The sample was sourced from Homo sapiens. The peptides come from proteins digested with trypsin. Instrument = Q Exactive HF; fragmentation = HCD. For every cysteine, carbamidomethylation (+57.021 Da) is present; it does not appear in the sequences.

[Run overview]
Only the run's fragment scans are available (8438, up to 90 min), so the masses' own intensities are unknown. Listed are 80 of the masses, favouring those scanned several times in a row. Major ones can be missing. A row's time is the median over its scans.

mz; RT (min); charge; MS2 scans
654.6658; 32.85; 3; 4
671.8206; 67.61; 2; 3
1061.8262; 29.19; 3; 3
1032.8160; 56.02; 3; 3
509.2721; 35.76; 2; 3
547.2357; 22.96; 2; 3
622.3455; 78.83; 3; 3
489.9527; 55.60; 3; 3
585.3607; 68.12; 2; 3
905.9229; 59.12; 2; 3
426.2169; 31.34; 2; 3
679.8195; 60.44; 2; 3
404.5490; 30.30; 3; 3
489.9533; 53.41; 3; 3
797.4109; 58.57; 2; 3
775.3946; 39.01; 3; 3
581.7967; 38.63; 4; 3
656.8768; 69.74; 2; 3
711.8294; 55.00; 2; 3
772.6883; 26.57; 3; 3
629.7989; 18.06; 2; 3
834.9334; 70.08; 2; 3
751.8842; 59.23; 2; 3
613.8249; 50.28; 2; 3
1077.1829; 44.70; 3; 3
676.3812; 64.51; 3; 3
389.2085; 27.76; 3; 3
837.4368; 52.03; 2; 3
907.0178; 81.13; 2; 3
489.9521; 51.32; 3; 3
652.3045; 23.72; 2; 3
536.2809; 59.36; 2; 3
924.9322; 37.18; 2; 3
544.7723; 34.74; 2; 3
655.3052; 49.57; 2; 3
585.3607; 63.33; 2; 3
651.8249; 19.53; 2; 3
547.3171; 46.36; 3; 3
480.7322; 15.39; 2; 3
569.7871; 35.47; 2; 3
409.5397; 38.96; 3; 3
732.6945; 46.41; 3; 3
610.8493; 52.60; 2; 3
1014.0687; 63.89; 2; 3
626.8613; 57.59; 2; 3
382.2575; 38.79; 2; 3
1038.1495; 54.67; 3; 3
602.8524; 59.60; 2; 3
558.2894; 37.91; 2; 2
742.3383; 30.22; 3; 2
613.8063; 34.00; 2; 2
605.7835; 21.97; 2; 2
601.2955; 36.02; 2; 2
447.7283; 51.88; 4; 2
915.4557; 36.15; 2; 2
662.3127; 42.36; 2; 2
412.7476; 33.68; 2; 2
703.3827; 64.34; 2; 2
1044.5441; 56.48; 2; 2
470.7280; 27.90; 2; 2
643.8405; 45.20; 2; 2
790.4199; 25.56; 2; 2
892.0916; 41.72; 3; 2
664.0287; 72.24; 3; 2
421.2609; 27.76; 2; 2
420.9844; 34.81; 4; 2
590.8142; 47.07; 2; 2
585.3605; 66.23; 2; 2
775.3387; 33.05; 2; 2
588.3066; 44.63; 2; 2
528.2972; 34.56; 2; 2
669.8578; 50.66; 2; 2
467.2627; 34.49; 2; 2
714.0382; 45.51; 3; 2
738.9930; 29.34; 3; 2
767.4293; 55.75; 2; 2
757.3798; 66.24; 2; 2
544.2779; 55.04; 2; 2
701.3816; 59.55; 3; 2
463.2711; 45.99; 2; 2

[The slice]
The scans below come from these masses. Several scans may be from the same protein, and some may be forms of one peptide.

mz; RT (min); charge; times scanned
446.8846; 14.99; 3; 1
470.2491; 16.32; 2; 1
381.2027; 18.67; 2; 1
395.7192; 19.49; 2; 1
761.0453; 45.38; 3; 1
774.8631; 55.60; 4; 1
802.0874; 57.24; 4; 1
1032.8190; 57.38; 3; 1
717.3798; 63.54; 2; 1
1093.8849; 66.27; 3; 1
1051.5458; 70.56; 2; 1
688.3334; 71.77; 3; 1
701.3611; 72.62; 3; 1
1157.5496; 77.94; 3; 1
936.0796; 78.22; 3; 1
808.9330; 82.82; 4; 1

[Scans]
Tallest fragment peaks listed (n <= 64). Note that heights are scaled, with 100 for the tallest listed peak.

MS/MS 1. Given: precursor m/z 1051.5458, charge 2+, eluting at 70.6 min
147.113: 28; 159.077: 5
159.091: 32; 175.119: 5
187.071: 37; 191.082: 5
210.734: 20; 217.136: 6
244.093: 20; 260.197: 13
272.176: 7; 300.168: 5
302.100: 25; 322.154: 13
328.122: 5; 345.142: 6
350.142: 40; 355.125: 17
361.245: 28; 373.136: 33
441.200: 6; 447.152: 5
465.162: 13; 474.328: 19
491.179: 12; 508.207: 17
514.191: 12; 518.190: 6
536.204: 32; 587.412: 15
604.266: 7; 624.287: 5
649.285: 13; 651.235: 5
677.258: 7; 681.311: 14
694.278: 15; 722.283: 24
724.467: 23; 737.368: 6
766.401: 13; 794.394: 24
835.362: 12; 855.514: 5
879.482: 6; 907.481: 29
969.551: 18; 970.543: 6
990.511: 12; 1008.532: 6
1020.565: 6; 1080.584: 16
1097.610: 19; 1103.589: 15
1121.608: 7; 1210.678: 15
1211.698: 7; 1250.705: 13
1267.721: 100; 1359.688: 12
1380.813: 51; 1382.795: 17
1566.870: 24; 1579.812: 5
Sequences that fit:
  ADGEYWLGLQNMHLLTLK | very high, 99%
Protein: Microfibril-associated glycoprotein 4 (MFAP4, P55083)
Ion assignments: y(1) (147.113) | a(2) (159.077) | immonium W (159.091) | b(2) (187.071) | b(3) (244.093) | y(2) (260.197) | internal WL-CO (272.176) | internal WL (300.168) | internal DGE (302.100) | a(4) (345.142) | b(4)-H2O (355.125) | y(3) (361.245) | b(4) (373.136) | internal DGEY (465.162) | y(4) (474.328) | a(5) (508.207) | b(5)-H2O (518.190) | b(5) (536.204) | y(5) (587.412) | a(6) (694.278) | b(6) (722.283) | y(6) (724.467) | b(7) (835.362) | y(7) (855.514) | y(8) (969.551) | y(9)-NH3 (1080.584) | y(9) (1097.610) | y(10) (1210.678) | y(11)-NH3 (1250.705) | y(11) (1267.721) | y(12) (1380.813) | y(13) (1566.870)

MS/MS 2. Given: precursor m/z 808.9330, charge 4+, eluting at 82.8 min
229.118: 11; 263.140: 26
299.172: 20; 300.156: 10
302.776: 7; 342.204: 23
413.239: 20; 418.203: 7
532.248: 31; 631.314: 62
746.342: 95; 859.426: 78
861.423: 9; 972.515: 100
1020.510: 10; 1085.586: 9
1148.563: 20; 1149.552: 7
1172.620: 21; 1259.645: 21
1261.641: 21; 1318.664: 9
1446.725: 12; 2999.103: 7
Sequences that fit:
  LVEAAEAHAQQLGQLALN[Deamidated]LSSIILDVNQDR isolated at M+2 | moderate, 70%
  LVEAAEAHAQQLGQLALNLSSIILDVNQDR isolated at M+3 | very low, 20%
Protein: Laminin subunit alpha-5 (LAMA5, O15230)
Ion assignments under the best match: internal VE (229.118) | internal QLG (299.172) | internal VEA (300.156) | b(3) (342.204) | b(4) (413.239) | y(3) (418.203) | y(4) (532.248) | y(5) (631.314) | y(6) (746.342) | y(7) (859.426) | y(8) (972.515) | b(10) (1020.510) | y(9) (1085.586) | b(11) (1148.563) | y(10) (1172.620) | y(11) (1259.645) | b(12) (1261.641) | b(13) (1318.664) | b(14) (1446.725)

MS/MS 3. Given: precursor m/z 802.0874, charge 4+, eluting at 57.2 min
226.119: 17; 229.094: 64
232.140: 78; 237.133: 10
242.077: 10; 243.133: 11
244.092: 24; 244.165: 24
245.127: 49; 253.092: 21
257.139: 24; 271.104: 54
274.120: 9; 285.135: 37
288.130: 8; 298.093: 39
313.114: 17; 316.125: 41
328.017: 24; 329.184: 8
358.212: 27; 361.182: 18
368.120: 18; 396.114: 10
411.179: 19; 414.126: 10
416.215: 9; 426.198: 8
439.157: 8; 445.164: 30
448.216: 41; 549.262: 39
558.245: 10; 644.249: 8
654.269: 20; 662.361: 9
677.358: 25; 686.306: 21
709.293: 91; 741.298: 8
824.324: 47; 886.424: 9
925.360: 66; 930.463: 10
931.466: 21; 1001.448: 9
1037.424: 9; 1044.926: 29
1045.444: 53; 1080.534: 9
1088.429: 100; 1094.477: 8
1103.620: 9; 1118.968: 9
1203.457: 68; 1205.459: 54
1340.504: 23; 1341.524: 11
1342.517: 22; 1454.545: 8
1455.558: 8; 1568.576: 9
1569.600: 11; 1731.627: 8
Sequences that fit:
  GGNSNGALCHFPFLYNNHN[Deamidated]YTDCTSEGR isolated at M+2 | high, 90%
Protein: Fibronectin (FN1, P02751)
Ion assignments: b(3) (229.094) | y(2) (232.140) | internal FP (245.127) | internal HN[Deamidated] (253.092) | internal HF-CO (257.139) | internal LC (274.120) | internal HF (285.135) | a(4) (288.130) | b(4) (316.125) | internal PFL (358.212) | y(3) (361.182) | internal LCH (411.179) | internal CHF (445.164) | y(4) (448.216) | y(5) (549.262) | b(11)++ (558.245) | y(6) (709.293) | y(7) (824.324) | y(8) (925.360) | y(17)++ (1044.926) | y(9) (1088.429) | y(10) (1203.457) | y(11) (1340.504) | y(12) (1454.545) | y(12) 13C (1455.558) | y(13) (1568.576)

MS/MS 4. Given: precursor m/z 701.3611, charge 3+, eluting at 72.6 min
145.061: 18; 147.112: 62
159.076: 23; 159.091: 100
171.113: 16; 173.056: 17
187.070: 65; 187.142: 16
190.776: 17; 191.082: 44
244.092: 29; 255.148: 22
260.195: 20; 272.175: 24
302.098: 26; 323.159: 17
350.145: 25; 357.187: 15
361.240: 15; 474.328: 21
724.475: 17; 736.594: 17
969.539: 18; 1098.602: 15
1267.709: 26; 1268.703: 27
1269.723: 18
Same neutral mass as scan 1, in a different charge state, but 2 min later. Shared peaks include scan 1's b(3), y(1), y(2), y(3), y(4), y(6), y(8) and y(11).
Sequences that fit:
  ADGEYWLGLQNMHLLTLK | very high, 99%
Protein: Microfibril-associated glycoprotein 4 (MFAP4, P55083)
Ion assignments: internal DG-CO (145.061) | y(1) (147.112) | a(2) (159.076) | immonium W (159.091) | internal LG (171.113) | internal DG (173.056) | b(2) (187.070) | b(3) (244.092) | y(2) (260.195) | internal DGE (302.098) | internal YW (350.145) | internal WLG (357.187) | y(3) (361.240) | y(4) (474.328) | y(6) (724.475) | y(8) (969.539) | y(11) (1267.709) | y(11) 13C (1268.703)

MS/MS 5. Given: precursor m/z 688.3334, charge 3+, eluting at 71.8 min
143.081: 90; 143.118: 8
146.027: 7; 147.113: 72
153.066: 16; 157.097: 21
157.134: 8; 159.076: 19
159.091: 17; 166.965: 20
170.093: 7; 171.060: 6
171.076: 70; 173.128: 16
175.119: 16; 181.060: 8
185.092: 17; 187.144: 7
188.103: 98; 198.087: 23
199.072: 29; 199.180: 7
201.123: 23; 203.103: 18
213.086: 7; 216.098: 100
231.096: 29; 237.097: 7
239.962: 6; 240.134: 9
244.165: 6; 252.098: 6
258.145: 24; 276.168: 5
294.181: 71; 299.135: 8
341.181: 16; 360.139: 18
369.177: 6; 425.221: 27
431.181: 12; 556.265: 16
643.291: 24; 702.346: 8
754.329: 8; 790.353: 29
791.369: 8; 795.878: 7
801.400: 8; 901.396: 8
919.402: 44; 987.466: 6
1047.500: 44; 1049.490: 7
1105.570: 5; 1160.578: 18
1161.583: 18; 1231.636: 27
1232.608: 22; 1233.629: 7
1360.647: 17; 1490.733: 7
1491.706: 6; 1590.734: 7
Sequences that fit:
  NTTGVTEEALKEFSMMFK | very high, 99%
Protein: Spectrin alpha chain, non-erythrocytic 1 (SPTAN1, Q13813)
Ion assignments: y(1) (147.113) | internal GV (157.097) | internal TG (159.076) | internal VT-CO (173.128) | internal TT-H2O (185.092) | a(2) (188.103) | b(2)-H2O (198.087) | b(2)-NH3 (199.072) | internal VT (201.123) | internal TT (203.103) | internal TE-H2O (213.086) | b(2) (216.098) | internal TE (231.096) | internal KE-H2O (240.134) | internal KE (258.145) | y(2)-H2O (276.168) | y(2) (294.181) | b(3)-H2O (299.135) | internal TEE (360.139) | y(3) (425.221) | y(4) (556.265) | y(5) (643.291) | b(13)-NH3++ (702.346) | y(6) (790.353) | y(13)++ (795.878) | y(7)-H2O (901.396) | y(7) (919.402) | y(8) (1047.500) | y(9) (1160.578) | y(9) 13C (1161.583) | y(10) (1231.636) | y(11) (1360.647) | y(13) (1590.734)

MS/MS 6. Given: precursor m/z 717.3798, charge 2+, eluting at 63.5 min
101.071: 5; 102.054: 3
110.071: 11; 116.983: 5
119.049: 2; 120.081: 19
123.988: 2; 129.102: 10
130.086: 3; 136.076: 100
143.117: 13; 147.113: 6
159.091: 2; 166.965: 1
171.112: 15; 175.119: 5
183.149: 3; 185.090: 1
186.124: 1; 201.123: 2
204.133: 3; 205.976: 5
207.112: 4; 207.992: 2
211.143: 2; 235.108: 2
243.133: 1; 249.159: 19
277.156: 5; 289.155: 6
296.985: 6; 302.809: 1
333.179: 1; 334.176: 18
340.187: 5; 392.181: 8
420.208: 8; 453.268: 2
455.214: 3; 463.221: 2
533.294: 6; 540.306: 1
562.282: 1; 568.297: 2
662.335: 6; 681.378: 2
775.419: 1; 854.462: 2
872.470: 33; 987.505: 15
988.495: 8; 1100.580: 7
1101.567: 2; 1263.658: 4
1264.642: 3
Sequences that fit:
  VAYLDPLELSEGK | very high, 99%
Protein: Basal cell adhesion molecule (BCAM, P50895)
Ion assignments: immonium E (102.054) | y(1)-H2O (129.102) | y(1)-NH3 (130.086) | immonium Y (136.076) | a(2) (143.117) | y(1) (147.113) | b(2) (171.112) | internal PL-CO (183.149) | y(2)-H2O (186.124) | internal LS (201.123) | y(2) (204.133) | internal AY-CO (207.112) | internal PL (211.143) | internal AY (235.108) | internal LE (243.133) | internal YL-CO (249.159) | internal YL (277.156) | y(3) (333.179) | b(3) (334.176) | internal PLE (340.187) | internal YLD (392.181) | y(4) (420.208) | internal PLEL (453.268) | internal DPLE (455.214) | internal AYLD (463.221) | y(5) (533.294) | internal PLELS (540.306) | b(5) (562.282) | y(6) (662.335) | y(7) (775.419) | y(8)-H2O (854.462) | y(8) (872.470) | y(9) (987.505) | y(10) (1100.580) | b(10) (1101.567) | y(11) (1263.658)

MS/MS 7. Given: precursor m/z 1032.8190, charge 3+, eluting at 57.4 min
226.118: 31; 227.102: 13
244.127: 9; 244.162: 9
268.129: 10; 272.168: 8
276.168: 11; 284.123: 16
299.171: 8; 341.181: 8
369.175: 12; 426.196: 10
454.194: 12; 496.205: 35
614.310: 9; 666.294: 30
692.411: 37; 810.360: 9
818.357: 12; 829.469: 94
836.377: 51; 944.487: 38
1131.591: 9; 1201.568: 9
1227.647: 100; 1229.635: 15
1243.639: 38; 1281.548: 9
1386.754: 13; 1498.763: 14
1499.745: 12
Sequences that fit:
  GFP[Oxidation]GP[Oxidation]P[Oxidation]GPDGLP[Oxidation]GSM[Oxidation]GPP[Oxidation]GTPSVDHGFLVTR | very low, 15%
  GFP[Oxidation]GPP[Oxidation]GP[Oxidation]DGLP[Oxidation]GSM[Oxidation]GPP[Oxidation]GTPSVDHGFLVTR | very low, 15%
  GFP[Oxidation]GP[Oxidation]P[Oxidation]GP[Oxidation]DGLP[Oxidation]GSMGPP[Oxidation]GTPSVDHGFLVTR | very low, 10%
  other | low, 60%
Protein: Collagen alpha-1(IV) chain (COL4A1, P02462), if the peptide is right
Ion assignments under the best match: internal P[Oxidation]P[Oxidation] (227.102) | internal P[Oxidation]GP (268.129) | y(2) (276.168) | internal P[Oxidation]GP[Oxidation] (284.123) | internal GLP[Oxidation]G (341.181) | internal PP[Oxidation]GT (369.175) | internal P[Oxidation]GP[Oxidation]P[Oxidation]G (454.194) | internal P[Oxidation]P[Oxidation]GPD (496.205) | y(6) (692.411) | y(7) (829.469) | y(8) (944.487) | y(11) (1227.647) | y(14) (1498.763)

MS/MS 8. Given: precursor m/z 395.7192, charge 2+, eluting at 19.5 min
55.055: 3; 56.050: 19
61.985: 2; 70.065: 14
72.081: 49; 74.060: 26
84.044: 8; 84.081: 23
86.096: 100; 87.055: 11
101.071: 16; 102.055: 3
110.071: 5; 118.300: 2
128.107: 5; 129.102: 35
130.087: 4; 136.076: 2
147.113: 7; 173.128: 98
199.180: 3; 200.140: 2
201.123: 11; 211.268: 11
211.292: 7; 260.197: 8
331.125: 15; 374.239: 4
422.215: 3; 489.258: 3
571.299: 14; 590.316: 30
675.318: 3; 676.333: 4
Sequences that fit:
  TVSENLK | high, 95%
Protein: DNA helicase MCM8 (MCM8, Q9UJA3)
Ion assignments: immonium V (72.081) | a(1) (74.060) | immonium E-H2O (84.044) | immonium K-NH3 (84.081) | immonium L/I (86.096) | immonium N (87.055) | immonium E (102.055) | y(1)-H2O (129.102) | y(1)-NH3 (130.087) | y(1) (147.113) | a(2) (173.128) | b(2) (201.123) | y(2) (260.197) | internal SEN (331.125) | y(3) (374.239) | y(5) (590.316)

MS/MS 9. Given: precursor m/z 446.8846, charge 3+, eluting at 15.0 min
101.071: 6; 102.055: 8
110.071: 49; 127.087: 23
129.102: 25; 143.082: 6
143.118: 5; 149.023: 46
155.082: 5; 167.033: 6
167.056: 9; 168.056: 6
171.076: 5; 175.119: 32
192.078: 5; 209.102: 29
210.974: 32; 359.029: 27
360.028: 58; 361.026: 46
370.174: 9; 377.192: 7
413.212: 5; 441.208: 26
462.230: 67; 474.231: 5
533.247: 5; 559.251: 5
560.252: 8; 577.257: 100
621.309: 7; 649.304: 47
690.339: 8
Sequences that fit:
  AHPASNAIDGTER | very high, 99%
Protein: Laminin subunit alpha-5 (LAMA5, O15230)
Ion assignments: immonium E (102.055) | immonium H (110.071) | y(1) (175.119) | b(2) (209.102) | internal PASN (370.174) | b(4) (377.192) | p-NH3+++ (441.208) | y(4) (462.230) | y(5)-H2O (559.251) | b(6)-H2O (560.252) | y(5) (577.257) | a(7) (621.309) | b(7) (649.304) | y(6) (690.339)

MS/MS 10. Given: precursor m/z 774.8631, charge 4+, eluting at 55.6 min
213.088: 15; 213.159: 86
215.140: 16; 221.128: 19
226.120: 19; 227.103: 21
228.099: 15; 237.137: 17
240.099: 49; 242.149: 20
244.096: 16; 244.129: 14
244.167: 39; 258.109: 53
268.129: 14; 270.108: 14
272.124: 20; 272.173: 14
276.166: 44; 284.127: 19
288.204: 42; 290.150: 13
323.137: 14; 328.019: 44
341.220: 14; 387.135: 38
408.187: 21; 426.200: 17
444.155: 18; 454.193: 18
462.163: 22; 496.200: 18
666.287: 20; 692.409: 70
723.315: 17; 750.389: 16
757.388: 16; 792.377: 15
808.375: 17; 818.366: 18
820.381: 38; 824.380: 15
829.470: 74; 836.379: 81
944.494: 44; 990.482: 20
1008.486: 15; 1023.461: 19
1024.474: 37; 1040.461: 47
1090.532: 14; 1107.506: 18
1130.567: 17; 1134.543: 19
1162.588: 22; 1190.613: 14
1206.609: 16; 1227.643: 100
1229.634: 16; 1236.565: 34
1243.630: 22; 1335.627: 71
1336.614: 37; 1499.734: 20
Sequences that fit:
  GFP[Oxidation]GPP[Oxidation]GPDGLP[Oxidation]GSM[Oxidation]GP[Oxidation]P[Oxidation]GTPSVDHGFLVTR | very low, 15%
  GFP[Oxidation]GP[Oxidation]P[Oxidation]GPDGLP[Oxidation]GSM[Oxidation]GPP[Oxidation]GTPSVDHGFLVTR | very low, 10%
  GFP[Oxidation]GP[Oxidation]P[Oxidation]GPDGLP[Oxidation]GSMGP[Oxidation]P[Oxidation]GTPSVDHGFLVTR | very low, 10%
  other | moderate, 65%
Protein: Collagen alpha-1(IV) chain (COL4A1, P02462), if the peptide is right
Ion assignments under the best match: internal P[Oxidation]GS-H2O (240.099) | internal P[Oxidation]GS (258.109) | internal P[Oxidation]GP (268.129) | internal GPD (270.108) | internal P[Oxidation]GT (272.124) | y(2) (276.166) | a(3) (290.150) | internal P[Oxidation]GSM[Oxidation]G (462.163) | y(6) (692.409) | y(7) (829.470) | y(8) (944.494) | b(11) (1024.474) | y(11) (1227.643)

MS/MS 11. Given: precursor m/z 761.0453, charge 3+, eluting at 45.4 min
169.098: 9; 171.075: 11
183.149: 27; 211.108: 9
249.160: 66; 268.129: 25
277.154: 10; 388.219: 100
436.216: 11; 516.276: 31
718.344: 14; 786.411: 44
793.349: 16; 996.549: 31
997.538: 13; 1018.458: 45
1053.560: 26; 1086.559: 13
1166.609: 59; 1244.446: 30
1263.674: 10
Sequences that fit: unknown

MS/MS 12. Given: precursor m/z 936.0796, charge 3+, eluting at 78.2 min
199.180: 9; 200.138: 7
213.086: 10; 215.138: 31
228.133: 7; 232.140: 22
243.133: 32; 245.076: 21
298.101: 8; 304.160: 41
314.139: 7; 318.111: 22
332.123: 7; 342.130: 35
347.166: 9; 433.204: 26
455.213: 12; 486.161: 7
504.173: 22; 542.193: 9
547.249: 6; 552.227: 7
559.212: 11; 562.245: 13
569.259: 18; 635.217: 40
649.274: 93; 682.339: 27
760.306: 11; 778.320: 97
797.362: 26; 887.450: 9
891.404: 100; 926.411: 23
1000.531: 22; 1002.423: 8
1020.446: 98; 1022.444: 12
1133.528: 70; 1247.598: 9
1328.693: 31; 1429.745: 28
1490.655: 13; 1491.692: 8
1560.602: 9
Sequences that fit:
  GMEADMPDEINIDELLELESEEER | very high, 99%
Protein: Protein phosphatase 1 regulatory subunit 14A (PPP1R14A, Q96A00)
Ion assignments: internal IN-CO (200.138) | internal PD (213.086) | internal EI-CO (215.138) | internal IN (228.133) | internal EI (243.133) | internal DE (245.076) | y(2) (304.160) | b(3) (318.111) | internal PDE (342.130) | y(3) (433.204) | internal PDEI (455.213) | b(5)-H2O (486.161) | b(5) (504.173) | y(4) (562.245) | internal PDEIN (569.259) | b(6) (635.217) | y(5) (649.274) | internal PDEINI (682.339) | y(6)-H2O (760.306) | y(6) (778.320) | y(7) (891.404) | y(8) (1020.446) | y(9) (1133.528) | b(14) (1560.602)

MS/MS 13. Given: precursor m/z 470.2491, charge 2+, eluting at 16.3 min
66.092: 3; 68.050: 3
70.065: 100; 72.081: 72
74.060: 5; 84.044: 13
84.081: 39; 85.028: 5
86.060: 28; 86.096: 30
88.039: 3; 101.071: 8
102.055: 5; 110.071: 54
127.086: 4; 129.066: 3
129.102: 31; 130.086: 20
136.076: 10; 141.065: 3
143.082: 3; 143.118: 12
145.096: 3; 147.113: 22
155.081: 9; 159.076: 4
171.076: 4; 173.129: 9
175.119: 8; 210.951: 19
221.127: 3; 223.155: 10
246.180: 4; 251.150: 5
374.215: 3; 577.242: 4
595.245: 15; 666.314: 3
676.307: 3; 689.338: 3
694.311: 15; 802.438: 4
Sequences that fit:
  HLNDDVVK | very high, 99%
Protein: Caveolin-1 (CAV1, Q03135)
Ion assignments: immonium V (72.081) | immonium K-NH3 (84.081) | immonium L/I (86.096) | immonium D (88.039) | immonium H (110.071) | y(1)-H2O (129.102) | y(1)-NH3 (130.086) | y(1) (147.113) | a(2) (223.155) | y(2) (246.180) | b(2) (251.150) | b(5)-H2O (577.242) | b(5) (595.245) | a(6) (666.314) | b(6)-H2O (676.307) | y(6) (689.338) | b(6) (694.311) | y(7) (802.438)

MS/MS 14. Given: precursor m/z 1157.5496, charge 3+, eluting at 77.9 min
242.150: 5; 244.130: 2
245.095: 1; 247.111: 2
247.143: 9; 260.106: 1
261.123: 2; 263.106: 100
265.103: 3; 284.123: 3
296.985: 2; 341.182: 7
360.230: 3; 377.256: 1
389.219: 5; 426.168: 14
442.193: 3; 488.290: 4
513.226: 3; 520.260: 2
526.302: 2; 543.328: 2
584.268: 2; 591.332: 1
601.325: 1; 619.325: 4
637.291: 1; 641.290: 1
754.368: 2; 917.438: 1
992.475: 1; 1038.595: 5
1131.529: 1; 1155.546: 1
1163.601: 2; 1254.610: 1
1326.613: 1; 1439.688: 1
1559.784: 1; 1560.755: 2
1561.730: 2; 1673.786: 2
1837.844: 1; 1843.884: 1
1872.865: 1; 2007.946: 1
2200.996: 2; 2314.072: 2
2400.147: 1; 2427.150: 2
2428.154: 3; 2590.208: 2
Sequences that fit:
  VFLQMPSEQAAGLYAGQYVHSSFSGYLLYPM[Oxidation] | low, 60%
  other | low, 40%
Protein: Collagen alpha-1(VIII) chain (COL8A1, P27658), if the peptide is right
Ion assignments: internal LQ (242.150) | y(2)-H2O (245.095) | b(2) (247.143) | internal QM (260.106) | internal YP (261.123) | y(2) (263.106) | b(3) (360.230) | internal FLQ (389.219) | y(3) (426.168) | internal PSEQ (442.193) | b(4) (488.290) | internal PSEQA (513.226) | internal FLQM (520.260) | internal PSEQAA (584.268) | a(5) (591.332) | b(5) (619.325)

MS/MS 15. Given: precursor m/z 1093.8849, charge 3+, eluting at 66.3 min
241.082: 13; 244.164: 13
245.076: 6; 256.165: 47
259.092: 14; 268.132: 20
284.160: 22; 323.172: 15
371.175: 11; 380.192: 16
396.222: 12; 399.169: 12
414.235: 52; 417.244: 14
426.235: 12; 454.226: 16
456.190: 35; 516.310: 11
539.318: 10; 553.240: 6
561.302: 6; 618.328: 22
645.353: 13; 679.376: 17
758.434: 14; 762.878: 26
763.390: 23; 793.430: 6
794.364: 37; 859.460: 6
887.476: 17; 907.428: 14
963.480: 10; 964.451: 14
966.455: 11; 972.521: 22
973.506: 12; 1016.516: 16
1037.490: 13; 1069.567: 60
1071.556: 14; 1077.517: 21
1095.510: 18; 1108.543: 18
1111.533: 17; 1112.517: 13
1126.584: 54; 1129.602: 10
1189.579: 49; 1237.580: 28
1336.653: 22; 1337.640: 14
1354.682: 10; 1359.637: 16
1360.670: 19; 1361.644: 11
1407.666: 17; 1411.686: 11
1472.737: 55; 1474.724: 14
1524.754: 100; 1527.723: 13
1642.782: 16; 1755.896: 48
Sequences that fit:
  GP[Oxidation]IGAPGIGGP[Oxidation]PGEP[Oxidation]GLP[Oxidation]GIP[Oxidation]GPMGPP[Oxidation]GAIGFP[Oxidation]GPK | low, 40%
  other | low, 60%
Protein: Collagen alpha-1(VIII) chain (COL8A1, P27658), if the peptide is right
Ion assignments: y(2) (244.164) | a(3) (256.165) | b(3) (284.160) | b(4)-H2O (323.172) | y(4)-H2O (396.222) | internal P[Oxidation]GPM (399.169) | y(4) (414.235) | internal P[Oxidation]GLP[Oxidation]G (454.226) | internal P[Oxidation]GPMG (456.190) | internal P[Oxidation]GPMGP (553.240) | y(5) (561.302) | y(6) (618.328) | b(8) (679.376) | y(16)++ (762.878) | b(10) (793.430) | y(9) (859.460) | y(10) (972.521) | y(11) (1069.567) | y(12) (1126.584) | b(14) (1189.579) | y(14)-NH3 (1337.640) | y(14) (1354.682) | b(16) (1359.637) | y(15) (1411.686) | b(17) (1472.737) | y(16) (1524.754) | b(19) (1642.782) | b(20) (1755.896)

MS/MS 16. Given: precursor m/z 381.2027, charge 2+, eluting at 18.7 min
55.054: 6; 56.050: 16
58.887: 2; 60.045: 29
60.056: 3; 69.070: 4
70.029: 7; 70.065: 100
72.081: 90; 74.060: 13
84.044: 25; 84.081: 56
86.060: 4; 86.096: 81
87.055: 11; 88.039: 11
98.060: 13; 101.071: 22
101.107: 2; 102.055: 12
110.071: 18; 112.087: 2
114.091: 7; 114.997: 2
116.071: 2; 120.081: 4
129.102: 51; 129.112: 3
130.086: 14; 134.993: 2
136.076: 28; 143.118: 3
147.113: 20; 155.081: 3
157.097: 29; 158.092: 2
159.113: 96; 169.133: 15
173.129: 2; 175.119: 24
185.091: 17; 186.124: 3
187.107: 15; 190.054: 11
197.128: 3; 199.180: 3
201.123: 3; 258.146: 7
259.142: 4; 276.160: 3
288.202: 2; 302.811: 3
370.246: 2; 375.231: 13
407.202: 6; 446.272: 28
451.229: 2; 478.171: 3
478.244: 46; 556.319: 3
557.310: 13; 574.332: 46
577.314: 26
Sequences that fit:
  SPVAMTR | high, 90%
Protein: Laminin subunit alpha-5 (LAMA5, O15230)
Ion assignments: a(1) (60.045) | immonium P (70.065) | immonium V (72.081) | immonium T (74.060) | immonium R-NH3 (112.087) | immonium R (129.112) | a(2) (157.097) | y(1)-NH3 (158.092) | y(1) (175.119) | b(2) (185.091) | y(2)-NH3 (259.142) | y(3) (407.202) | y(4) (478.244) | y(5) (577.314)

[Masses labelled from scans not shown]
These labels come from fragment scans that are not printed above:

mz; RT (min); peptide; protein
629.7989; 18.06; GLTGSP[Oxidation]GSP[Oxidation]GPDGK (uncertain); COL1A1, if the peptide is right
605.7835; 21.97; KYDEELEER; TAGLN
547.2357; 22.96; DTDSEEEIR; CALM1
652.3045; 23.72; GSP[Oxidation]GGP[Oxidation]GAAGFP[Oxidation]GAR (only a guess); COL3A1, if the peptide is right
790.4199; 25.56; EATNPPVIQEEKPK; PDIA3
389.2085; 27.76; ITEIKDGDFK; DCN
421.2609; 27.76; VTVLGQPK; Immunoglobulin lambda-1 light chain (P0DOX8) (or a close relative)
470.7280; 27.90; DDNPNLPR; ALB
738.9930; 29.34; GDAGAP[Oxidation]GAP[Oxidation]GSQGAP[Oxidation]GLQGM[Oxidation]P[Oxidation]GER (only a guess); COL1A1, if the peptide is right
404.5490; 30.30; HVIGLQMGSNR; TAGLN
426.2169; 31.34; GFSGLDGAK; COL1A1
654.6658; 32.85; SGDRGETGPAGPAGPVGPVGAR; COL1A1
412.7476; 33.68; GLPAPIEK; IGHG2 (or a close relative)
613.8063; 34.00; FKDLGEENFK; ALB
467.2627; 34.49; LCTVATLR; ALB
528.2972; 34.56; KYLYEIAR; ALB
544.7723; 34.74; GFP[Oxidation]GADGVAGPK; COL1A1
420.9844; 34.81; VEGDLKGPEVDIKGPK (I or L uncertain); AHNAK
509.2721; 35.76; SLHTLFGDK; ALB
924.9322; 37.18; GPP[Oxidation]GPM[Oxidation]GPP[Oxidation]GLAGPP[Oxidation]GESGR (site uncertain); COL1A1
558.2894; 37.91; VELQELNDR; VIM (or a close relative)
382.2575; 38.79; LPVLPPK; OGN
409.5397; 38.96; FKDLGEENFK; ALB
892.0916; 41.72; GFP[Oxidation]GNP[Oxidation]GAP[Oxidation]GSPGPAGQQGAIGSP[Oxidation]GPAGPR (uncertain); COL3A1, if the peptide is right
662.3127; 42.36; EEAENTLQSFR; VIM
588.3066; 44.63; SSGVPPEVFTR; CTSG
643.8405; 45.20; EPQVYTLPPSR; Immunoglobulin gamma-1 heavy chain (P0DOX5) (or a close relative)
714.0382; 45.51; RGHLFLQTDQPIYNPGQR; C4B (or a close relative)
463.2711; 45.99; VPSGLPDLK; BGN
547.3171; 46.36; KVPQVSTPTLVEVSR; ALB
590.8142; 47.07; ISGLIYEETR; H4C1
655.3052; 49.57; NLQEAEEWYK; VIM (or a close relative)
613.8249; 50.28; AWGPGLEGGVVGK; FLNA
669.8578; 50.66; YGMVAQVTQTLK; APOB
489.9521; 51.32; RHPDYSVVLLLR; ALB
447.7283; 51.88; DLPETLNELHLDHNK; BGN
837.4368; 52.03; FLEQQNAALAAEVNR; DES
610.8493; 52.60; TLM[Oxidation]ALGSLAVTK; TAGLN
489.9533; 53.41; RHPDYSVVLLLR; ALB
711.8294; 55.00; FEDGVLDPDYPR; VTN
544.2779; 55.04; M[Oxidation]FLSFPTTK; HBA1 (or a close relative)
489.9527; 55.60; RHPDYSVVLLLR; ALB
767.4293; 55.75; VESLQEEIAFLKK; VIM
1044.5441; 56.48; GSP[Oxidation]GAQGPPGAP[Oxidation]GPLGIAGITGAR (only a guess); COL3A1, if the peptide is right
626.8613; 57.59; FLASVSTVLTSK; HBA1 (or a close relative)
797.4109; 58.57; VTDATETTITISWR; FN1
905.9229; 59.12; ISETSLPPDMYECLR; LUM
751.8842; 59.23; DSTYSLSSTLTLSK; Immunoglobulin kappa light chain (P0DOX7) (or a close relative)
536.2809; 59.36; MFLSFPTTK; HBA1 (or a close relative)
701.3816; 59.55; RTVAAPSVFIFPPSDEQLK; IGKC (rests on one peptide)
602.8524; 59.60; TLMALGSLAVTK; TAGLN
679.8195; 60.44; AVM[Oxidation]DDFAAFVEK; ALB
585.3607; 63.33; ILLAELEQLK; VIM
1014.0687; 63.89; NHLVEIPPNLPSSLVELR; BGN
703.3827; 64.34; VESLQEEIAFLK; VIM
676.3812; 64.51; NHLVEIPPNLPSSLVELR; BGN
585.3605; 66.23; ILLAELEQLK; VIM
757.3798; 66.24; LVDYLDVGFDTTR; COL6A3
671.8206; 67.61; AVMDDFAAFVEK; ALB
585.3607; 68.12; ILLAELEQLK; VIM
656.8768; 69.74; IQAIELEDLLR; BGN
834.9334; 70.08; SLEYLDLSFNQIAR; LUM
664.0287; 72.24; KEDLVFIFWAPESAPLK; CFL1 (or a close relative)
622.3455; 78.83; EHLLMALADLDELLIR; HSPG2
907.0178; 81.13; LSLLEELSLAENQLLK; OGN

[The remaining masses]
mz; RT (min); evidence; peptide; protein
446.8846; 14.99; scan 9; AHPASNAIDGTER; LAMA5
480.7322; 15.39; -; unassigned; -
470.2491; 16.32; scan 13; HLNDDVVK; CAV1
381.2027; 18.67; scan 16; SPVAMTR; LAMA5
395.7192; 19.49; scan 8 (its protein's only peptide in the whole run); TVSENLK; MCM8 (rests on one peptide)
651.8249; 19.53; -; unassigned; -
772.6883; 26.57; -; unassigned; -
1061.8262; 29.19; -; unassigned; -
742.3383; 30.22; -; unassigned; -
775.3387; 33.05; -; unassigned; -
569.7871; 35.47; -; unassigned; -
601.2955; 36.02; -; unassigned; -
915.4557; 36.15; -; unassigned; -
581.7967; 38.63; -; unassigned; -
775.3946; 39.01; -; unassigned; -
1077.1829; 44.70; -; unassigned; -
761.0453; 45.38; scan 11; unassigned; -
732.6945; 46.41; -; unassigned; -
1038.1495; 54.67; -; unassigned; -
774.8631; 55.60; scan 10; GFP[Oxidation]GPP[Oxidation]GPDGLP[Oxidation]GSM[Oxidation]GP[Oxidation]P[Oxidation]GTPSVDHGFLVTR (only a guess); COL4A1, if the peptide is right
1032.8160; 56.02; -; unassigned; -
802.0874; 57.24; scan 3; GGNSNGALCHFPFLYNNHN[Deamidated]YTDCTSEGR isolated at M+2; FN1
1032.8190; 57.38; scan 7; GFP[Oxidation]GP[Oxidation]P[Oxidation]GPDGLP[Oxidation]GSM[Oxidation]GPP[Oxidation]GTPSVDHGFLVTR (only a guess); COL4A1, if the peptide is right
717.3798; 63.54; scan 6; VAYLDPLELSEGK; BCAM
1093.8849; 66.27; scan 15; GP[Oxidation]IGAPGIGGP[Oxidation]PGEP[Oxidation]GLP[Oxidation]GIP[Oxidation]GPMGPP[Oxidation]GAIGFP[Oxidation]GPK (only a guess); COL8A1, if the peptide is right
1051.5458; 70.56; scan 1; ADGEYWLGLQNMHLLTLK; MFAP4
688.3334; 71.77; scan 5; NTTGVTEEALKEFSMMFK; SPTAN1
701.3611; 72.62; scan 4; ADGEYWLGLQNMHLLTLK; MFAP4
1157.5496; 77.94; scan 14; VFLQMPSEQAAGLYAGQYVHSSFSGYLLYPM[Oxidation] (uncertain); COL8A1, if the peptide is right
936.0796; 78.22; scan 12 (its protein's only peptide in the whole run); GMEADMPDEINIDELLELESEEER; PPP1R14A (rests on one peptide)
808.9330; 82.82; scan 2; LVEAAEAHAQQLGQLALN[Deamidated]LSSIILDVNQDR isolated at M+2 (uncertain); LAMA5

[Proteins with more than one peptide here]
- Scans 2, 9 and 16: 3 peptides of Laminin subunit alpha-5 (LAMA5, O15230). These scans cover residues 114-126, 2484-2513 and 3673-3679 of its 3695 residues.